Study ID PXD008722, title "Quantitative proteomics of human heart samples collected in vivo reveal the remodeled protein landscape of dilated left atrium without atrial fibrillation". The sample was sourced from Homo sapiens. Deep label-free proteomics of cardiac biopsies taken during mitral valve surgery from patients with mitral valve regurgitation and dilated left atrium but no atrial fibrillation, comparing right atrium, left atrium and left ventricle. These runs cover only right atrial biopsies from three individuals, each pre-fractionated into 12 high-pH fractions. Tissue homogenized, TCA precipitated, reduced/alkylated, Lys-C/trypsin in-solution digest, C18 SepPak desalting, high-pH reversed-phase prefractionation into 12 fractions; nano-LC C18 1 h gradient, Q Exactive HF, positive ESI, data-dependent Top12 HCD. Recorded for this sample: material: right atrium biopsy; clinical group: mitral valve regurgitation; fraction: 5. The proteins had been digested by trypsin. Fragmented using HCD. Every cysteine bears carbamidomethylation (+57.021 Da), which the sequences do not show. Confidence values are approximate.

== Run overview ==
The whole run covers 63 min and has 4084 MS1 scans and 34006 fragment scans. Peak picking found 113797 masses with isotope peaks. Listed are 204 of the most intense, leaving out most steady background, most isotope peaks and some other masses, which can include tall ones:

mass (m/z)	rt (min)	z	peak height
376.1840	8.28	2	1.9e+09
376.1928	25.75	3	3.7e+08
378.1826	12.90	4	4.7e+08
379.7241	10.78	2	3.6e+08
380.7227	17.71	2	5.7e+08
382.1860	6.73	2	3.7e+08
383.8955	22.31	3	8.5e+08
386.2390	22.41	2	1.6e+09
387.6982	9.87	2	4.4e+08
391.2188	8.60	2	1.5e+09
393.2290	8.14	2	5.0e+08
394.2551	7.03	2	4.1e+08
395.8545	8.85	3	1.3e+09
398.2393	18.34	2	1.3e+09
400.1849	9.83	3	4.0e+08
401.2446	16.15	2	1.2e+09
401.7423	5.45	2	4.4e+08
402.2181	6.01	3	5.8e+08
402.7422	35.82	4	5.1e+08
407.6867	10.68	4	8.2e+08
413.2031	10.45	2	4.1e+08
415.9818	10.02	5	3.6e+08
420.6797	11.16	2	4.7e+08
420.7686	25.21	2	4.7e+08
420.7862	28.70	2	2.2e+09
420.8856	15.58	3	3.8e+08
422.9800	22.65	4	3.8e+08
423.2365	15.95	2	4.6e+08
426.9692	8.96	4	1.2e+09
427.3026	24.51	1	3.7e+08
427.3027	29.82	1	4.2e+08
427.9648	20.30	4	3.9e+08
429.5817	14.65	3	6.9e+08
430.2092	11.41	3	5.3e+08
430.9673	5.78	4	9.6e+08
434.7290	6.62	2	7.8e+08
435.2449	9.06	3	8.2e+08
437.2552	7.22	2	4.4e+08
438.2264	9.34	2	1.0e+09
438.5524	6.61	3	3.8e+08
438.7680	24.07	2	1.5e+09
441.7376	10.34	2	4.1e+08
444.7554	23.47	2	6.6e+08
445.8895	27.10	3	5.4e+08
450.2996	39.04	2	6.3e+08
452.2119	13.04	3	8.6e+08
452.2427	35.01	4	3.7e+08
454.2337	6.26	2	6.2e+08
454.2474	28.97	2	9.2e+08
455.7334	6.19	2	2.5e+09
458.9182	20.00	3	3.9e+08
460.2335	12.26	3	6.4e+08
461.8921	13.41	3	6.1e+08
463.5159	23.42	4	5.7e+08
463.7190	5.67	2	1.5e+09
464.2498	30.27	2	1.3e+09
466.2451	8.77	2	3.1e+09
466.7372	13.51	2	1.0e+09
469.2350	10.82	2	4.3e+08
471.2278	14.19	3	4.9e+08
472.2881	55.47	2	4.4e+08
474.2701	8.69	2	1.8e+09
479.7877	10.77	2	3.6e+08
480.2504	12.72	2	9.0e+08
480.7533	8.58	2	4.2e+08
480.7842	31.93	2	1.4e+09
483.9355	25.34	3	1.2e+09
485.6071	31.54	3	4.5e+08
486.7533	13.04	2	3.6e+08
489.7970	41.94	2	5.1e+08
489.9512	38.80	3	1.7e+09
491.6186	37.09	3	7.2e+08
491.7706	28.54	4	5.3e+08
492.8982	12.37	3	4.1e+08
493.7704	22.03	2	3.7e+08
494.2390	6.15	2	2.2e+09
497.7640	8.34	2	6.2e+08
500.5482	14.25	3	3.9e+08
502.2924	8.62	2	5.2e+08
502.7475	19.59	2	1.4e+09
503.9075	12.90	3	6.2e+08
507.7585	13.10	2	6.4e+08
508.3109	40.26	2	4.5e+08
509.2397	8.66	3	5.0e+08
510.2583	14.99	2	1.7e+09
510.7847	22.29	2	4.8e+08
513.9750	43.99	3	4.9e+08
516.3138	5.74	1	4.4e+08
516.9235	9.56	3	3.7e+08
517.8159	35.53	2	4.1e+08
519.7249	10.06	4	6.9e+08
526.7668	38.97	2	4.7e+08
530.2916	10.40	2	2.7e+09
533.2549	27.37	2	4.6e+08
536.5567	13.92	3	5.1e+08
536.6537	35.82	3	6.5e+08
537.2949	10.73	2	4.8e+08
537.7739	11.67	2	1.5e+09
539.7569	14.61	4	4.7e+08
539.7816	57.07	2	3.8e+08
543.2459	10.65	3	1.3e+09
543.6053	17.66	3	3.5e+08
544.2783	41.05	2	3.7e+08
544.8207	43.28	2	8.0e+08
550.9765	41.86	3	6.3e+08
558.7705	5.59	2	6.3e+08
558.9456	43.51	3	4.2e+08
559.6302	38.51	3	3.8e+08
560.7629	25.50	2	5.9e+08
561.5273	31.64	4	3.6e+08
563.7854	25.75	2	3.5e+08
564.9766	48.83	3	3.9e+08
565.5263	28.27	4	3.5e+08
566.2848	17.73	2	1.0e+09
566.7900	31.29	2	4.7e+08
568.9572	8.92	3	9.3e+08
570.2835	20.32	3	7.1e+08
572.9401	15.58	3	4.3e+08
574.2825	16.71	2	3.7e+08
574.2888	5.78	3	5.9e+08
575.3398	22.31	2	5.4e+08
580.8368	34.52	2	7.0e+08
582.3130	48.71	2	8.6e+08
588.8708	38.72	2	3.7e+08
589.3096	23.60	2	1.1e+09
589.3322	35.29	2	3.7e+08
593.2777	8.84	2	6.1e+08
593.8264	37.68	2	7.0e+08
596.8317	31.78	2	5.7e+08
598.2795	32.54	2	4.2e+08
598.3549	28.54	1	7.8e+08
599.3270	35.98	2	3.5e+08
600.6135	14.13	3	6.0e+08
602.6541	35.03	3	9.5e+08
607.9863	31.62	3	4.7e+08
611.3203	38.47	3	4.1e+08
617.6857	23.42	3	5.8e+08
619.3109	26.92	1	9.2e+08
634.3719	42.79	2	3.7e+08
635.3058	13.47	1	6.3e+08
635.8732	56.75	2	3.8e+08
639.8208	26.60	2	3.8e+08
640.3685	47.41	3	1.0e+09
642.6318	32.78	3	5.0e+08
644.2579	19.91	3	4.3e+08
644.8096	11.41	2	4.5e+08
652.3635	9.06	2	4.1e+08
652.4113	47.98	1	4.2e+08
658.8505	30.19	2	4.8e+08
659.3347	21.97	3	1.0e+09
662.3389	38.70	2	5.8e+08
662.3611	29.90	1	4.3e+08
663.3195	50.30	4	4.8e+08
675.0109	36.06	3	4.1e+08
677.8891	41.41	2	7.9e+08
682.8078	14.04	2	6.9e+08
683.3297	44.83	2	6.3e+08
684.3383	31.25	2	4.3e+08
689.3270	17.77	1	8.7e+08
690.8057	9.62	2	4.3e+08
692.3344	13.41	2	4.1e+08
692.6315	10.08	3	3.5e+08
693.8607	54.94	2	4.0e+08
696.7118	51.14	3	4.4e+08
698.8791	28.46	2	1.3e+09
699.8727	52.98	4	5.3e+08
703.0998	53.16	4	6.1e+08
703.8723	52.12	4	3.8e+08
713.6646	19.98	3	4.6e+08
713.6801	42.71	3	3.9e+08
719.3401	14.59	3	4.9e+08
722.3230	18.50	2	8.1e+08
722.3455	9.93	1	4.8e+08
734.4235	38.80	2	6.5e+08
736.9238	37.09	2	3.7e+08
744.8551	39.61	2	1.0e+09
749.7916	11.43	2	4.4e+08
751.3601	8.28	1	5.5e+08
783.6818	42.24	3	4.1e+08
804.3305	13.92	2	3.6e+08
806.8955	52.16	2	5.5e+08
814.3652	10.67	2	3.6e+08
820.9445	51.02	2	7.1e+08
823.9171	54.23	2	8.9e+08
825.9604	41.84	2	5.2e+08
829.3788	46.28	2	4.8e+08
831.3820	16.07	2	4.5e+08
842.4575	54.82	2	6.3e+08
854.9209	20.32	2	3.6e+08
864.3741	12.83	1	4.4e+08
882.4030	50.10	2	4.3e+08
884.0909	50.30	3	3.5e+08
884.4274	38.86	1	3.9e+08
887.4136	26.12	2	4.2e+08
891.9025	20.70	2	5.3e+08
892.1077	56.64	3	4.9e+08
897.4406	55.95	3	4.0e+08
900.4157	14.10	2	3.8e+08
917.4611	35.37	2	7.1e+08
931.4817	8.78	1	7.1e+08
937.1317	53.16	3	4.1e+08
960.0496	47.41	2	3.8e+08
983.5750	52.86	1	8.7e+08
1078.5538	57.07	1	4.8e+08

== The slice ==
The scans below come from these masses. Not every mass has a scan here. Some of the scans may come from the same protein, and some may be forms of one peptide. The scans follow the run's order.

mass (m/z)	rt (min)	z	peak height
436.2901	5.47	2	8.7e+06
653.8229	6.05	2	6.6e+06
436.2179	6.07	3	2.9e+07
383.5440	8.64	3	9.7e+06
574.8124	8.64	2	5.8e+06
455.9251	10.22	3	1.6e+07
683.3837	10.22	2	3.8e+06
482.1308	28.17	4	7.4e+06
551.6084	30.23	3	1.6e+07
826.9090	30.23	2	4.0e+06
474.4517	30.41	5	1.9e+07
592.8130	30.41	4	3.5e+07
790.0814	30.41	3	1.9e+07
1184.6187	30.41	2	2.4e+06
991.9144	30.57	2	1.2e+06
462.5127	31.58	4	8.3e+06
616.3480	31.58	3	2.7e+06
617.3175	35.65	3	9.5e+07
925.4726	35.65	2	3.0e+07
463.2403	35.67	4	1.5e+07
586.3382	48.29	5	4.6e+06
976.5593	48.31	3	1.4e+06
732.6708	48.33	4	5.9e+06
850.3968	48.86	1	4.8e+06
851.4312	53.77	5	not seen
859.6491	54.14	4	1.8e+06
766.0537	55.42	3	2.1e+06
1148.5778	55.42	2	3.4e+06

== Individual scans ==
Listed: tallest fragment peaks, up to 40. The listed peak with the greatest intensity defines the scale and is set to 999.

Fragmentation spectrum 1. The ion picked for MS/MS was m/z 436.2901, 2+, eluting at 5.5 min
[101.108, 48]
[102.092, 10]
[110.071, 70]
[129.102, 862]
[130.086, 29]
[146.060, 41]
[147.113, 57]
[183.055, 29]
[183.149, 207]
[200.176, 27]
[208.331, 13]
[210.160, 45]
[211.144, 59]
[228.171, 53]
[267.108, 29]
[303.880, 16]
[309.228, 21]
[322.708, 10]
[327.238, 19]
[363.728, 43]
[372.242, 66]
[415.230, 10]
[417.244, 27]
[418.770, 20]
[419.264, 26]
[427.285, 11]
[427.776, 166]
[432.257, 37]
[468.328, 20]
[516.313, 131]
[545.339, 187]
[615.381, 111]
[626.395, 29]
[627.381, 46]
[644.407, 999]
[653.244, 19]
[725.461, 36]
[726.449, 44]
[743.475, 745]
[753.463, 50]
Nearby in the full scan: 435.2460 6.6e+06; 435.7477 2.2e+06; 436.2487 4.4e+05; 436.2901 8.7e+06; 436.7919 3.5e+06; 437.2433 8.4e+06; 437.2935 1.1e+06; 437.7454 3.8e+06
Peak identities:
- y1, 147.113
- y3, 432.257
- y4, 545.339
- y5, 644.407
- y5 2+, 322.708
- y6, 743.475
- y6 2+, 372.242
- b2, 228.171
- b3, 327.238
- b6, 725.461
- y1-H2O, 129.102
- y1-NH3, 130.086
- y3-NH3, 415.230
- y5-H2O, 626.395
- y5-NH3, 627.381
- y6-NH3, 726.449
- y6-NH3 2+, 363.728
- b2-H2O, 210.160
- b2-NH3, 211.144
- b3-H2O, 309.228
- a1, 101.108
- a2, 200.176
- precursor-H2O 2+, 427.285
- precursor-NH3 2+, 427.776
- int(VVIR), 468.328
Best match: KVVIREK
Match probability: 0.99
From: Myomesin-1 (MYOM1, P52179)

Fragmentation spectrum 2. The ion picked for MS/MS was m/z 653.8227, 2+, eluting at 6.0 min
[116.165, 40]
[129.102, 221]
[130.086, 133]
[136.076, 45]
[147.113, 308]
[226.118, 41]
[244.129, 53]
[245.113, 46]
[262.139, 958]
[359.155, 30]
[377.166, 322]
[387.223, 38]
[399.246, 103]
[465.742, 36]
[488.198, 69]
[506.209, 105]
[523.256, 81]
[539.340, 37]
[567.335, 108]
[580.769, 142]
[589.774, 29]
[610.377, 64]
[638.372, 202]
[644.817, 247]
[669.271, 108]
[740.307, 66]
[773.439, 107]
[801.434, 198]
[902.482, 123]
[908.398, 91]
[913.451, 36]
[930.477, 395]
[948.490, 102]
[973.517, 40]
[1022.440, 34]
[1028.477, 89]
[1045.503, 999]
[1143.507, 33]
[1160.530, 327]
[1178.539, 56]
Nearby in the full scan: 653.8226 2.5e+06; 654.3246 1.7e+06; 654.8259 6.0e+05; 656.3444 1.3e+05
Peak identities:
- y1, 147.113
- y2, 262.139
- y3, 377.166
- y4, 506.209
- y5, 669.271
- y6, 740.307
- y8, 908.398
- y9, 1022.440
- b3, 399.246
- b5, 567.335
- b6, 638.372
- b7, 801.434
- b8, 930.477
- b8 2+, 465.742
- b9, 1045.503
- b9 2+, 523.256
- b10, 1160.530
- b10 2+, 580.769
- y1-H2O, 129.102
- y1-NH3, 130.086
- y2-H2O, 244.129
- y2-NH3, 245.113
- y3-H2O, 359.155
- y4-H2O, 488.198
- b8-NH3, 913.451
- b9-NH3, 1028.477
- b10-NH3, 1143.507
- a5, 539.340
- a6, 610.377
- a7, 773.439
- a8, 902.482
- precursor-H2O 2+, 644.817
- imm(Y), 136.076
Best match: RKNPAAYEN[Deamidated]DK
Match probability: 0.99
From: Cytochrome b-c1 complex subunit 8 (UQCRQ, O14949)

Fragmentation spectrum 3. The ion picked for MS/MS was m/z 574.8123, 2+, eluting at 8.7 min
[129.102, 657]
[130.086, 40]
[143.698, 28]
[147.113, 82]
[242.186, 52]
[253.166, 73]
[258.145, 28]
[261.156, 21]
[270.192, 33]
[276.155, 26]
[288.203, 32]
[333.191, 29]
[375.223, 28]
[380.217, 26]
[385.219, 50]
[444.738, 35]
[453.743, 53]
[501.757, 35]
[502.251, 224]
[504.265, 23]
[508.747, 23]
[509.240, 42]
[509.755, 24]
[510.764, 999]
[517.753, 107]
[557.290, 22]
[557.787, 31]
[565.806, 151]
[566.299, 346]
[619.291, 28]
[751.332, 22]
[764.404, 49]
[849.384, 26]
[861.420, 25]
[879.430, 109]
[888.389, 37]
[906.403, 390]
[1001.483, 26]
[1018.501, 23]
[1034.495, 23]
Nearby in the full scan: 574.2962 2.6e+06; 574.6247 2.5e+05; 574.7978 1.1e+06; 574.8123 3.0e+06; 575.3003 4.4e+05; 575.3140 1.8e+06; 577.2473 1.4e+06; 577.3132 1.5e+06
Peak identities:
- y1, 147.113
- y2, 261.156
- y6, 764.404
- y7, 879.430
- b2, 270.192
- b3, 385.219
- b6 2+, 380.217
- b7 2+, 444.738
- b8 2+, 501.757
- y1-H2O, 129.102
- y1-NH3, 130.086
- y7-H2O, 861.420
- y8-NH3, 1018.501
- y8-NH3 2+, 509.755
- b2-NH3, 253.166
- precursor-H2O 2+, 565.806
- precursor-NH3 2+, 566.299
Best match: IRDAFRENK
Match probability: 0.99
From: LYR motif-containing protein 4 (LYRM4, Q9HD34)
Further peaks fit a co-eluting peptide: LKGTEDEVEK/2 at m/z 574.30, with b2 242.186, y2 276.155, y3 375.223, y4 504.265, y5 619.291, y7 849.384, y8 906.403, b9 1001.483, y9 1034.495

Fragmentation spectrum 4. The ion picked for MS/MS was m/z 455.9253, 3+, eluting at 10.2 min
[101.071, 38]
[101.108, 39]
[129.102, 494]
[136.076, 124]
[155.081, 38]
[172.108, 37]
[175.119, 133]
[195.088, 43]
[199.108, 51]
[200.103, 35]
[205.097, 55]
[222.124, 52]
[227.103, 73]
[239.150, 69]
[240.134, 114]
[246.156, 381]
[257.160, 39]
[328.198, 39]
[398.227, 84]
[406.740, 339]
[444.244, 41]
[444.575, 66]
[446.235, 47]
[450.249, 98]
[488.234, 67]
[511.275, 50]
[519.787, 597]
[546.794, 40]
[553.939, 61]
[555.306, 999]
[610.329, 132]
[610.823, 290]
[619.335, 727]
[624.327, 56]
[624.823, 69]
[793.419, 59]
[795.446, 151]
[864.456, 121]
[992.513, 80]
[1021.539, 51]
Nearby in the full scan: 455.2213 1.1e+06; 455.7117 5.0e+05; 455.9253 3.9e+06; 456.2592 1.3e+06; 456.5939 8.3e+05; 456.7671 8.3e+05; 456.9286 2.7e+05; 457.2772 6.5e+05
Peak identities:
- y1, 175.119
- y2, 246.156
- y4, 446.235
- y7 2+, 406.740
- y9 2+, 519.787
- y10 2+, 555.306
- y11 2+, 619.335
- b2, 257.160
- b3, 328.198
- y7-NH3, 795.446
- y7-NH3 2+, 398.227
- y9-NH3, 1021.539
- y9-NH3 2+, 511.275
- y10-NH3 2+, 546.794
- y11-H2O 2+, 610.329
- y11-NH3 2+, 610.823
- b2-H2O, 239.150
- b2-NH3, 240.134
- a1, 101.108
- precursor-NH3 3+, 450.249
- int(QA-CO), 172.108
- int(PE-CO), 199.108
- int(QA), 200.103
- int(PE), 227.103
- imm(Q), 101.071
Best match: KQAPEPLRAEAR
Match probability: 0.99
From: Nestin (NES, P48681)

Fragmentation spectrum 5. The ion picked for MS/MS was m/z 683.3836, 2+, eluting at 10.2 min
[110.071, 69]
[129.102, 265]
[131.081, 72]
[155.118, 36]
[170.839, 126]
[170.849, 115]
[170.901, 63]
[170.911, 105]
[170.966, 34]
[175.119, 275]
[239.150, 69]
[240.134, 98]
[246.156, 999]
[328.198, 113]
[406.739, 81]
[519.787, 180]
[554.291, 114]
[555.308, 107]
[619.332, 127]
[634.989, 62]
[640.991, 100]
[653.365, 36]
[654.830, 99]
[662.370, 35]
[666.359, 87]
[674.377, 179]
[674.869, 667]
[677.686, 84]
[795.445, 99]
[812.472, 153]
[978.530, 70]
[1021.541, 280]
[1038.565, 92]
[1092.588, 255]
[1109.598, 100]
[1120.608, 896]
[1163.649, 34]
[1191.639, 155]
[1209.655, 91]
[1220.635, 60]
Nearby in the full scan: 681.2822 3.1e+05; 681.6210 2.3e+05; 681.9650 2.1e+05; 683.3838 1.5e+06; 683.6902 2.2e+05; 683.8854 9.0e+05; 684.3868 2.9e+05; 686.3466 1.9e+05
Same neutral mass as scan 4, at another charge and at about the same time. The peaks in common include scan 4's b3, y1, y2, y7 2+, y9 2+, y10 2+ and y11 2+.
Peak identities:
- y1, 175.119
- y2, 246.156
- y7, 812.472
- y7 2+, 406.739
- y9, 1038.565
- y9 2+, 519.787
- y10, 1109.598
- y10 2+, 555.308
- y11 2+, 619.332
- b3, 328.198
- b5, 554.291
- b10, 1120.608
- b11, 1191.639
- y7-NH3, 795.445
- y9-NH3, 1021.541
- y10-NH3, 1092.588
- y11-NH3, 1220.635
- b2-H2O, 239.150
- b2-NH3, 240.134
- a11, 1163.649
- precursor-H2O 2+, 674.377
- precursor-NH3 2+, 674.869
Best match: KQAPEPLRAEAR
Match probability: 0.99
From: Nestin (NES, P48681)

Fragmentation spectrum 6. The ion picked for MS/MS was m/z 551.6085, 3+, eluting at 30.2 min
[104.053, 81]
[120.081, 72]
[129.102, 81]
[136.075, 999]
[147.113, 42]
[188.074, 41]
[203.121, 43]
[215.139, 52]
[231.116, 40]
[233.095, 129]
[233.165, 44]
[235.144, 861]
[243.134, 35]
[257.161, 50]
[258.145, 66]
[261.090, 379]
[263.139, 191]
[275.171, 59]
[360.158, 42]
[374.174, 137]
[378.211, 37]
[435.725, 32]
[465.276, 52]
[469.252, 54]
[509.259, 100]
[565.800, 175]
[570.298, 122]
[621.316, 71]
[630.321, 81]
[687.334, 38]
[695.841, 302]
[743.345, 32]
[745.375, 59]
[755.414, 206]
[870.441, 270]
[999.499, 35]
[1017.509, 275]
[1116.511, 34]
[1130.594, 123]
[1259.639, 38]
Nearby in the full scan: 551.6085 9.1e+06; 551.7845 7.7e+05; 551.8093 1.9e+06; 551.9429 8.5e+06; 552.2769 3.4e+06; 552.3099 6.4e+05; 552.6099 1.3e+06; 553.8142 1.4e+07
Peak identities:
- y1, 147.113
- y2, 275.171
- y4, 469.252
- y5, 570.298
- y7, 755.414
- y7 2+, 378.211
- y8, 870.441
- y8 2+, 435.725
- y9, 1017.509
- y9 2+, 509.259
- y10, 1130.594
- y10 2+, 565.800
- y11, 1259.639
- y11 2+, 630.321
- y12 2+, 695.841
- y13 2+, 745.375
- b2, 263.139
- y1-H2O, 129.102
- y2-H2O, 257.161
- y2-NH3, 258.145
- y9-H2O, 999.499
- y11-H2O 2+, 621.316
- y12-NH3 2+, 687.334
- a2, 235.144
- int(VM-CO), 203.121
- int(EL-CO), 215.139
- int(VM), 231.116
- int(ME-CO), 233.095
- int(EL), 243.134
- int(ME), 261.090
- int(VME), 360.158
- int(MEL), 374.174
- imm(M), 104.053
- imm(F), 120.081
- imm(Y), 136.075
Best match: YVMELFDGKTGHQK
Match probability: 0.99
From: Myomesin-1 (MYOM1, P52179)

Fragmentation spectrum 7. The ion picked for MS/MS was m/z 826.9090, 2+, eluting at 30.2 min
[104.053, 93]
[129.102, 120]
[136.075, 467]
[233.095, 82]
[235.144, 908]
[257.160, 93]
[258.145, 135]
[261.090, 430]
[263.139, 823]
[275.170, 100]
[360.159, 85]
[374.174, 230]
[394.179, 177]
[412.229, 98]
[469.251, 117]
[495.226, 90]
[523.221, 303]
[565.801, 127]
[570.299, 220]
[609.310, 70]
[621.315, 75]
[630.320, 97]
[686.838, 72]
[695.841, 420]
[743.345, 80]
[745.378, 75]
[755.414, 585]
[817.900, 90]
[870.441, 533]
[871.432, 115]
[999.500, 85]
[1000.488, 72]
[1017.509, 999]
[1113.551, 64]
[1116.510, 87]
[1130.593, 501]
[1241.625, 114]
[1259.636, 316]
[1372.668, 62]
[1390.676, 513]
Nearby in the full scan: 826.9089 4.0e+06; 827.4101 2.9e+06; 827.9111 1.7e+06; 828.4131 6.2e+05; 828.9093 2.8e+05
The same neutral mass as scan 6, in a different charge state and at about the same time. Recurring here: that scan's y8, y9, y10, y10 2+, y11, y11 2+, y12 2+ and y13 2+.
Peak identities:
- y2, 275.170
- y3, 412.229
- y4, 469.251
- y5, 570.299
- y7, 755.414
- y8, 870.441
- y9, 1017.509
- y10, 1130.593
- y10 2+, 565.801
- y11, 1259.636
- y11 2+, 630.320
- y12, 1390.676
- y12 2+, 695.841
- y13 2+, 745.378
- b2, 263.139
- b3, 394.179
- b4, 523.221
- y1-H2O, 129.102
- y2-H2O, 257.160
- y2-NH3, 258.145
- y9-H2O, 999.500
- y9-NH3, 1000.488
- y11-H2O, 1241.625
- y11-H2O 2+, 621.315
- y12-H2O, 1372.668
- y12-H2O 2+, 686.838
- a2, 235.144
- a4, 495.226
- precursor-H2O 2+, 817.900
- int(ME-CO), 233.095
- int(ME), 261.090
- int(VME), 360.159
- int(MEL), 374.174
- imm(M), 104.053
- imm(Y), 136.075
Best match: YVMELFDGKTGHQK
Match probability: 0.99
From: Myomesin-1 (MYOM1, P52179)

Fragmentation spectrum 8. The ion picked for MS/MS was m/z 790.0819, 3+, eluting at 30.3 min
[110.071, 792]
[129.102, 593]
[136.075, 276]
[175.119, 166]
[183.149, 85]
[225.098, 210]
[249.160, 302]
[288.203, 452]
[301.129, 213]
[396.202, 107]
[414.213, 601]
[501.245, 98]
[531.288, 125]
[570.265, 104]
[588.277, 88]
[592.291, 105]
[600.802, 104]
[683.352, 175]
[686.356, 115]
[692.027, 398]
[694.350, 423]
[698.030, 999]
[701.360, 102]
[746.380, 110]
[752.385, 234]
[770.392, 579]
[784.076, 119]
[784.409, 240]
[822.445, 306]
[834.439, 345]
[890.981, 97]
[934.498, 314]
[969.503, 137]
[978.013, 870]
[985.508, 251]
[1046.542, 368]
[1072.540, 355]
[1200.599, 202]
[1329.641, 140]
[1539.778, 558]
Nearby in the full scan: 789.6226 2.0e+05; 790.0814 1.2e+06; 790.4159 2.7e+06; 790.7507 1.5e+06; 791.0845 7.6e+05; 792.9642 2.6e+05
Peak identities:
- y1, 175.119
- y2, 288.203
- y4, 531.288
- y5, 694.350
- y6, 822.445
- y7, 985.508
- y8, 1072.540
- y9, 1200.599
- y9 2+, 600.802
- y10, 1329.641
- y12, 1539.778
- y12 2+, 770.392
- y13 2+, 834.439
- y14 2+, 890.981
- y15 2+, 934.498
- y16 2+, 978.013
- y17 2+, 1046.542
- y17 3+, 698.030
- y18 3+, 752.385
- b3, 414.213
- b4, 501.245
- b5, 588.277
- b6, 701.360
- y9-NH3 2+, 592.291
- y16-NH3 2+, 969.503
- b3-H2O, 396.202
- b5-H2O, 570.265
- b6-H2O, 683.352
- a2, 249.160
- precursor-H2O 3+, 784.076
- precursor-NH3 3+, 784.409
- int(HS), 225.098
- int(YH), 301.129
- imm(H), 110.071
- imm(Y), 136.075
Best match: IYHSSIKPLEQSYKYNELR
Match probability: 0.99
From: Sarcalumenin (SRL, Q86TD4)

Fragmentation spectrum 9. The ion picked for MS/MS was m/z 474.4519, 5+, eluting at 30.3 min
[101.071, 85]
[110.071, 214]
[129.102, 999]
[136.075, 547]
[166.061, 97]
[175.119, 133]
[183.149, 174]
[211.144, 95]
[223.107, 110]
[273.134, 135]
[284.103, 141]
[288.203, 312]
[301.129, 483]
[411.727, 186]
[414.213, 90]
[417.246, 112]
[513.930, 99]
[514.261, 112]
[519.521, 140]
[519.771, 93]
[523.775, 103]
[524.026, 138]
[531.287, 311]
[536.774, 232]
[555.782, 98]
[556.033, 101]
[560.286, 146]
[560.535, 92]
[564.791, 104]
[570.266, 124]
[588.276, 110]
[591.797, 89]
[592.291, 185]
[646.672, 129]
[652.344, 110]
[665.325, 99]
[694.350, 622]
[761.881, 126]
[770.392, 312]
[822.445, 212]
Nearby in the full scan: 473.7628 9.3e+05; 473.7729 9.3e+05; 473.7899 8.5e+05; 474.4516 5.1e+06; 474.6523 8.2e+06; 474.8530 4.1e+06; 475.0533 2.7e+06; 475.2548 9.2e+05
The same neutral mass as scan 8, at another charge and at about the same time. Recurring here: scan 8's b3, b5, y1, y2, y4, y5, y6 and y12 2+.
Peak identities:
- y1, 175.119
- y2, 288.203
- y3, 417.246
- y4, 531.287
- y5, 694.350
- y6, 822.445
- y6 2+, 411.727
- y8 2+, 536.774
- y10 2+, 665.325
- y12 2+, 770.392
- y12 3+, 513.930
- y16 3+, 652.344
- b3, 414.213
- b5, 588.276
- y4-NH3, 514.261
- y9-H2O 2+, 591.797
- y9-NH3 2+, 592.291
- y12-NH3 2+, 761.881
- b5-H2O, 570.266
- int(PL-CO), 183.149
- int(PL), 211.144
- int(YH-CO), 273.134
- int(YH), 301.129
- imm(Q), 101.071
- imm(H), 110.071
- imm(Y), 136.075
Best match: IYHSSIKPLEQSYKYNELR
Match probability: 0.99
From: Sarcalumenin (SRL, Q86TD4)

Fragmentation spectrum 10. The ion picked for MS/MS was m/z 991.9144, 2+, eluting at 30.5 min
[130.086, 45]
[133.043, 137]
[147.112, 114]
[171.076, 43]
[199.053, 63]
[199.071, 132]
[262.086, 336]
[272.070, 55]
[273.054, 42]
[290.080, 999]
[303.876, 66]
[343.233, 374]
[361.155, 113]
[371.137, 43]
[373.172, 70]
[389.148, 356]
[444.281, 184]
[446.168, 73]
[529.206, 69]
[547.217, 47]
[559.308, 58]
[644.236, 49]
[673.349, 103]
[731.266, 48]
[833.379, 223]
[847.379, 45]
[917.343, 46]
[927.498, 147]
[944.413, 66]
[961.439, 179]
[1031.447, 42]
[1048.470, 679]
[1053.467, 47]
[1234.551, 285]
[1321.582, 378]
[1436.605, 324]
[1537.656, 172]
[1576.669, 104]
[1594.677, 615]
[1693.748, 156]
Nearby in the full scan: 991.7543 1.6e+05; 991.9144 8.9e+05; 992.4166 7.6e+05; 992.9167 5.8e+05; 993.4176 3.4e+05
Peak identities:
- y1, 147.112
- y3, 343.233
- y4, 444.281
- y5, 559.308
- y6, 673.349
- y7, 833.379
- y8, 961.439
- y9, 1048.470
- y10, 1234.551
- y11, 1321.582
- y12, 1436.605
- y13, 1537.656
- y14, 1594.677
- y15, 1693.748
- y15 2+, 847.379
- b2, 290.080
- b3, 389.148
- b4, 446.168
- b5, 547.217
- y1-NH3, 130.086
- y8-NH3, 944.413
- y9-NH3, 1031.447
- y14-H2O, 1576.669
- b2-H2O, 272.070
- b3-H2O, 371.137
- b5-H2O, 529.206
- b6-H2O, 644.236
- b7-H2O, 731.266
- b8-H2O, 917.343
- a1, 133.043
- a2, 262.086
- a3, 361.155
- int(VGTD), 373.172
Best match: CEVGTDSWSQCNDTPVK
Match probability: 0.99
From: Myomesin-1 (MYOM1, P52179)

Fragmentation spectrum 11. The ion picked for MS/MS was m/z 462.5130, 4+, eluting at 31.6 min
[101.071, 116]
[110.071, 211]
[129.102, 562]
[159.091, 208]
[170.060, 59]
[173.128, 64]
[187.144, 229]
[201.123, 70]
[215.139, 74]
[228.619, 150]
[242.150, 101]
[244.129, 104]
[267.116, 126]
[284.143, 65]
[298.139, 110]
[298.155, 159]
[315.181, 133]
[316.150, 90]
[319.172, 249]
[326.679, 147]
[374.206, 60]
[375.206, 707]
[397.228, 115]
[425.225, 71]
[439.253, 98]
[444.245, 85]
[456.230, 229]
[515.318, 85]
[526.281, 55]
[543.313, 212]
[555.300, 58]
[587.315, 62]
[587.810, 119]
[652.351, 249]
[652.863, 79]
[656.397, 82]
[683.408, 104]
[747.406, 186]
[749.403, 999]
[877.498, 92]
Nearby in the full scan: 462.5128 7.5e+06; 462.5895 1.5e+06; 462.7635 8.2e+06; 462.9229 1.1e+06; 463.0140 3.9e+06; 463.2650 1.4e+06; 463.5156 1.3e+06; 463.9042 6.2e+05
Peak identities:
- y3, 319.172
- y4, 456.230
- y4 2+, 228.619
- y5, 555.300
- y6, 652.351
- y6 2+, 326.679
- y7, 749.403
- y7 2+, 375.206
- y8, 877.498
- y8 2+, 439.253
- y11 2+, 652.863
- b2, 244.129
- b4, 444.245
- b5, 543.313
- b6, 656.397
- y10-H2O 2+, 587.315
- y10-NH3 2+, 587.810
- b5-NH3, 526.281
- a5, 515.318
- int(SL-CO), 173.128
- int(SL), 201.123
- int(LQ), 242.150
- int(DSL-H2O), 298.139
- int(WK), 315.181
- int(DSL), 316.150
- imm(Q), 101.071
- imm(H), 110.071
- imm(W), 159.091
Best match: KDSLVLQWKPPVHSGR
Match probability: 0.99
From: Myomesin-1 (MYOM1, P52179)

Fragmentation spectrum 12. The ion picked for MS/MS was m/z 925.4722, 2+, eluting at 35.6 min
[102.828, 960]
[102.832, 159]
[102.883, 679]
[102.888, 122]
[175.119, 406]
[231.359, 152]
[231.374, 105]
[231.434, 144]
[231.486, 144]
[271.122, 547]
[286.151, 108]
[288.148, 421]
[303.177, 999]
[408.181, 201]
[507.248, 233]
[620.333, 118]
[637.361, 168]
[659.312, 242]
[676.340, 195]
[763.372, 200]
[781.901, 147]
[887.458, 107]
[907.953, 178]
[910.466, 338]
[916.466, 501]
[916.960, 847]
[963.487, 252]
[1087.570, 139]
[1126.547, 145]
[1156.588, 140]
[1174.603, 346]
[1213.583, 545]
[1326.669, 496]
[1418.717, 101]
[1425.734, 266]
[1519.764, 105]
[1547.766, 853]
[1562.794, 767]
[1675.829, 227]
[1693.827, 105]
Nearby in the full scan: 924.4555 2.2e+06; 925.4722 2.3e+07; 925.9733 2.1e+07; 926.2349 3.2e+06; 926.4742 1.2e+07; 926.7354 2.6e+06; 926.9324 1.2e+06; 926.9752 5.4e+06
Peak identities:
- y1, 175.119
- y2, 303.177
- y5, 676.340
- y6, 763.372
- y8, 963.487
- y9, 1126.547
- y10, 1213.583
- y11, 1326.669
- y12, 1425.734
- y13, 1562.794
- y13 2+, 781.901
- b2, 288.148
- b5, 637.361
- b7, 887.458
- b9, 1087.570
- b10, 1174.603
- b12, 1418.717
- b13, 1547.766
- b14, 1675.829
- y2-NH3, 286.151
- y5-NH3, 659.312
- b2-NH3, 271.122
- b3-NH3, 408.181
- b4-NH3, 507.248
- b5-NH3, 620.333
- b10-H2O, 1156.588
- a13, 1519.764
- precursor-H2O 2+, 916.466
- precursor-NH3 2+, 916.960
Best match: MRHVISYSLSPFEQR
Match probability: 0.99
From: Cytochrome b-c1 complex subunit 8 (UQCRQ, O14949)

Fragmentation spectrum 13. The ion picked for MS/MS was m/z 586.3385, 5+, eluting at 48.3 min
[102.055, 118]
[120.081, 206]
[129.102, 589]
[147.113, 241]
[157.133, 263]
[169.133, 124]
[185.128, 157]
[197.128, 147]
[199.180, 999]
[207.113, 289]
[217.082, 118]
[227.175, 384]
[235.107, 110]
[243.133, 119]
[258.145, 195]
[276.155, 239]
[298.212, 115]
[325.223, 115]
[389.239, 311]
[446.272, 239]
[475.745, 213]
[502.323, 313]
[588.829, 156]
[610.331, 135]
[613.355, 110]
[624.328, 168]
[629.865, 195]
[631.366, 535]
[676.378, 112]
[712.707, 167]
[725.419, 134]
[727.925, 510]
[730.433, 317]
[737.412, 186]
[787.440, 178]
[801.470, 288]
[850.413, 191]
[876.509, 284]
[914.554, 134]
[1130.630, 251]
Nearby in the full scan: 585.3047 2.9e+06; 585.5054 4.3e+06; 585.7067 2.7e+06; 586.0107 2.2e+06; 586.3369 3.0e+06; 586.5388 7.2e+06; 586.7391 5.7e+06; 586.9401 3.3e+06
Peak identities:
- y1, 147.113
- y2, 276.155
- y3, 389.239
- y4, 502.323
- y5, 631.366
- y6, 730.433
- y7, 801.470
- y8, 914.554
- y10, 1130.630
- y11 2+, 629.865
- y13 2+, 727.925
- y16 2+, 876.509
- b2, 227.175
- b3, 298.212
- b10 2+, 588.829
- b13 2+, 737.412
- y1-H2O, 129.102
- y2-H2O, 258.145
- y5-H2O, 613.355
- a2, 199.180
- int(LA-CO), 157.133
- int(VP-CO), 169.133
- int(LA), 185.128
- int(VP), 197.128
- int(SE), 217.082
- int(EL), 243.133
- int(PVK), 325.223
- imm(E), 102.055
- imm(F), 120.081
Best match: LLALSHEHKFPTVPVKSELAVEILEK
Match probability: 0.99
From: Myomesin-1 (MYOM1, P52179)

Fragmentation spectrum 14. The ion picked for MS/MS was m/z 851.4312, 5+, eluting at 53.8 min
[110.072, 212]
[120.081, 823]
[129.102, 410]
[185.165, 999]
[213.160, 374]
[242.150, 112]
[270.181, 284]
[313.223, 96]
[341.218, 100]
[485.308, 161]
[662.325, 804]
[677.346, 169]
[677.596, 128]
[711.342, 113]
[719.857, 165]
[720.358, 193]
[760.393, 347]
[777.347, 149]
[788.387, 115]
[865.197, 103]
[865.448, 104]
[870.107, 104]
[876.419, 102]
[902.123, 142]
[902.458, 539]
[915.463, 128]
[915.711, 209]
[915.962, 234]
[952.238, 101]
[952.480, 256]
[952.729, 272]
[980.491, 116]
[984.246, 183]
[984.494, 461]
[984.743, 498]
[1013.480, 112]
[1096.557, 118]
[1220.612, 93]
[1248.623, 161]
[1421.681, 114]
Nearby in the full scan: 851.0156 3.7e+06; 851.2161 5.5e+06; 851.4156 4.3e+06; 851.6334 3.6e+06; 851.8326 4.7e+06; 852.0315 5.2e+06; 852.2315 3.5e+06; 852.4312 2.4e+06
Peak identities: none made
Best match: unidentified

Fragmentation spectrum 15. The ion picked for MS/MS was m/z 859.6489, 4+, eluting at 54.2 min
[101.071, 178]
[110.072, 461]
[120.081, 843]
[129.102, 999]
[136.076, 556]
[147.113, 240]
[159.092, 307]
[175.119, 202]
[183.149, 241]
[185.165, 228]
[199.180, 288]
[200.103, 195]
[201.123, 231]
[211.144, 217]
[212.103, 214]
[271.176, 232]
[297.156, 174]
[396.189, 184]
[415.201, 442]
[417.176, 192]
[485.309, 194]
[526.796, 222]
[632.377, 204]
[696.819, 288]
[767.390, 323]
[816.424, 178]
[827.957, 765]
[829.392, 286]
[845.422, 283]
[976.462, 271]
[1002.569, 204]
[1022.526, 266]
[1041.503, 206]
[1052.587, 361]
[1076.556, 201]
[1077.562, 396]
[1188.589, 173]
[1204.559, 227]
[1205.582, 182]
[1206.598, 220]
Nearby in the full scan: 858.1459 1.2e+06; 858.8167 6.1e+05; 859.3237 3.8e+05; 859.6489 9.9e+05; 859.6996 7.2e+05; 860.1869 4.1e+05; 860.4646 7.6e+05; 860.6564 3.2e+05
Peak identities:
- y1, 147.113
- y10, 1041.503
- y11, 1204.559
- b7, 829.392
- b7 2+, 415.201
- b8, 976.462
- b12 2+, 696.819
- y1-H2O, 129.102
- int(DFPG), 417.176
- imm(Q), 101.071
- imm(H), 110.072
- imm(F), 120.081
- imm(Y), 136.076
Best match: YRGSIHDFPGFDPNQDAEALYTAMKGFGSDK as its M+1 isotope
Match probability: 0.55
Alternatives: something unlisted, probability 0.45
From: Annexin A6 (ANXA6, P08133), if the peptide is right

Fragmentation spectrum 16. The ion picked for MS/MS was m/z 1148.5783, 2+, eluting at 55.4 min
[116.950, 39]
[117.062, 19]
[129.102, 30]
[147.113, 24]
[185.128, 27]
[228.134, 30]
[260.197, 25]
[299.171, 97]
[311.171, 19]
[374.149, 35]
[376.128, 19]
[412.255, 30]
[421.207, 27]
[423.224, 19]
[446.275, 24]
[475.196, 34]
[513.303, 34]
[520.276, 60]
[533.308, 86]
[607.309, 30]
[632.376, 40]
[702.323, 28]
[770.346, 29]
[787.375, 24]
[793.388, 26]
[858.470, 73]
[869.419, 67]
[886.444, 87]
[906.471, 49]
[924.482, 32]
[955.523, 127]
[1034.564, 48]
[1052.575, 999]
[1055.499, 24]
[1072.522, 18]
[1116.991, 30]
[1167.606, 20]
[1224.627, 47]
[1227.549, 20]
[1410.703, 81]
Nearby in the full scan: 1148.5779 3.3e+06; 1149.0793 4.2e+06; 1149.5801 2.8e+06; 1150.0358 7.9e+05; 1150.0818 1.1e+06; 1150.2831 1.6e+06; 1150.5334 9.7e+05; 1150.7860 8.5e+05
Peak identities:
- y1, 147.113
- y2, 260.197
- y3, 446.275
- y4, 533.308
- y5, 632.376
- y7, 858.470
- y8, 955.523
- y9, 1052.575
- y10, 1167.606
- y11, 1224.627
- y12, 1410.703
- b2, 185.128
- b3, 299.171
- b4, 412.255
- b5, 513.303
- b7, 787.375
- b8, 886.444
- b9, 1072.522
- y1-H2O, 129.102
- y9-H2O, 1034.564
- b7-NH3, 770.346
- b8-NH3, 869.419
- b9-NH3, 1055.499
- b11-NH3, 1227.549
- int(LN), 228.134
- int(CNV), 374.149
- int(TCN), 376.128
- int(PPPE), 421.207
- int(PPEV), 423.224
- int(TCNV), 475.196
- int(PPPEV), 520.276
- int(PPPEVS), 607.309
Best match: ALNLTCNVWGDPPPEVSWLK
Match probability: 0.99
From: Myomesin-1 (MYOM1, P52179)

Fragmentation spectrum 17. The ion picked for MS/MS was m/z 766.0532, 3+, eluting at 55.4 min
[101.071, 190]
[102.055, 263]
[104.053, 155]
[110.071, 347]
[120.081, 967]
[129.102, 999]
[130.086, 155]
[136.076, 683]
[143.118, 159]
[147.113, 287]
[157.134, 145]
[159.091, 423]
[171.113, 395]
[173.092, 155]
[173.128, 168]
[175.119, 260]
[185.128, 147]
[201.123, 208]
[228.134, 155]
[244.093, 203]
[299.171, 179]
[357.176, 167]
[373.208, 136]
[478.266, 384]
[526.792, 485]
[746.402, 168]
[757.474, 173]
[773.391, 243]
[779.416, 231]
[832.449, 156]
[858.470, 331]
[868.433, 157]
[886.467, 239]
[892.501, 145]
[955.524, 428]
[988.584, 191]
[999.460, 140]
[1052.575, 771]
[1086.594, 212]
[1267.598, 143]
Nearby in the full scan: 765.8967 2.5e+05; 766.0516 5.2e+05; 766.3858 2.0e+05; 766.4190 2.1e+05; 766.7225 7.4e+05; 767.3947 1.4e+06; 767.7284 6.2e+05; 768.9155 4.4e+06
The same neutral mass as scan 16, in a different charge state and at about the same time. Recurring here: scan 16's b2, b3, y1, y7, y8 and y9.
Peak identities:
- y1, 147.113
- y7, 858.470
- y8, 955.524
- y8 2+, 478.266
- y9, 1052.575
- y9 2+, 526.792
- b2, 185.128
- b3, 299.171
- y1-H2O, 129.102
- y1-NH3, 130.086
- b8-H2O, 868.433
- a2, 157.134
- imm(E), 102.055
- imm(W), 159.091
Best match: ALNLTCNVWGDPPPEVSWLK
Match probability: 0.90
From: Myomesin-1 (MYOM1, P52179)

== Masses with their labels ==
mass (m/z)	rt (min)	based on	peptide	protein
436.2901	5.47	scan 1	KVVIREK	MYOM1
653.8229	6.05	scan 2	RKNPAAYEN[Deamidated]DK	UQCRQ
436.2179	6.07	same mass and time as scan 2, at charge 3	RKNPAAYEN[Deamidated]DK	UQCRQ
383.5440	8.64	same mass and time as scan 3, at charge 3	IRDAFRENK	LYRM4
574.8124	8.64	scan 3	IRDAFRENK	LYRM4
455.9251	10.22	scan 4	KQAPEPLRAEAR	NES
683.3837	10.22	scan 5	KQAPEPLRAEAR	NES
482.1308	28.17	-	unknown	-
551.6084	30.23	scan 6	YVMELFDGKTGHQK	MYOM1
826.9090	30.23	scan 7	YVMELFDGKTGHQK	MYOM1
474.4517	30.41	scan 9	IYHSSIKPLEQSYKYNELR	SRL
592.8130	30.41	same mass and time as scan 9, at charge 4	IYHSSIKPLEQSYKYNELR	SRL
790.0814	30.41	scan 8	IYHSSIKPLEQSYKYNELR	SRL
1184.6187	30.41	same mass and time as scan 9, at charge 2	IYHSSIKPLEQSYKYNELR	SRL
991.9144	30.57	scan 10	CEVGTDSWSQCNDTPVK	MYOM1
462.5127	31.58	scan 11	KDSLVLQWKPPVHSGR	MYOM1
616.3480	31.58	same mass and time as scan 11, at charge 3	KDSLVLQWKPPVHSGR	MYOM1
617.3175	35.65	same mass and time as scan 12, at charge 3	MRHVISYSLSPFEQR	UQCRQ
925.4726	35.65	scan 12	MRHVISYSLSPFEQR	UQCRQ
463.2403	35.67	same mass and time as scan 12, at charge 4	MRHVISYSLSPFEQR	UQCRQ
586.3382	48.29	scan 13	LLALSHEHKFPTVPVKSELAVEILEK	MYOM1
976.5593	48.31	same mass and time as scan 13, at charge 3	LLALSHEHKFPTVPVKSELAVEILEK	MYOM1
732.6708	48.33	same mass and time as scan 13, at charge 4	LLALSHEHKFPTVPVKSELAVEILEK	MYOM1
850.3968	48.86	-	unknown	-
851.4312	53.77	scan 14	unknown	-
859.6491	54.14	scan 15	YRGSIHDFPGFDPNQDAEALYTAMKGFGSDK as its M+1 isotope (uncertain)	ANXA6, if the peptide is right
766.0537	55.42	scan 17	ALNLTCNVWGDPPPEVSWLK	MYOM1
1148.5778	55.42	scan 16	ALNLTCNVWGDPPPEVSWLK	MYOM1

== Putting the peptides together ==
- Scans 1, 6, 7, 10, 11, 13, 16 and 17: 6 peptides of Myomesin-1 (MYOM1, P52179). These scans cover residues 242-248, 549-565, 1052-1067, 1232-1257, 1529-1542 and 1589-1608 of its 1685 residues.
- Scans 2 and 12: 2 peptides of Cytochrome b-c1 complex subunit 8 (UQCRQ, O14949). These scans cover residues 11-25 and 72-82 of its 82 residues.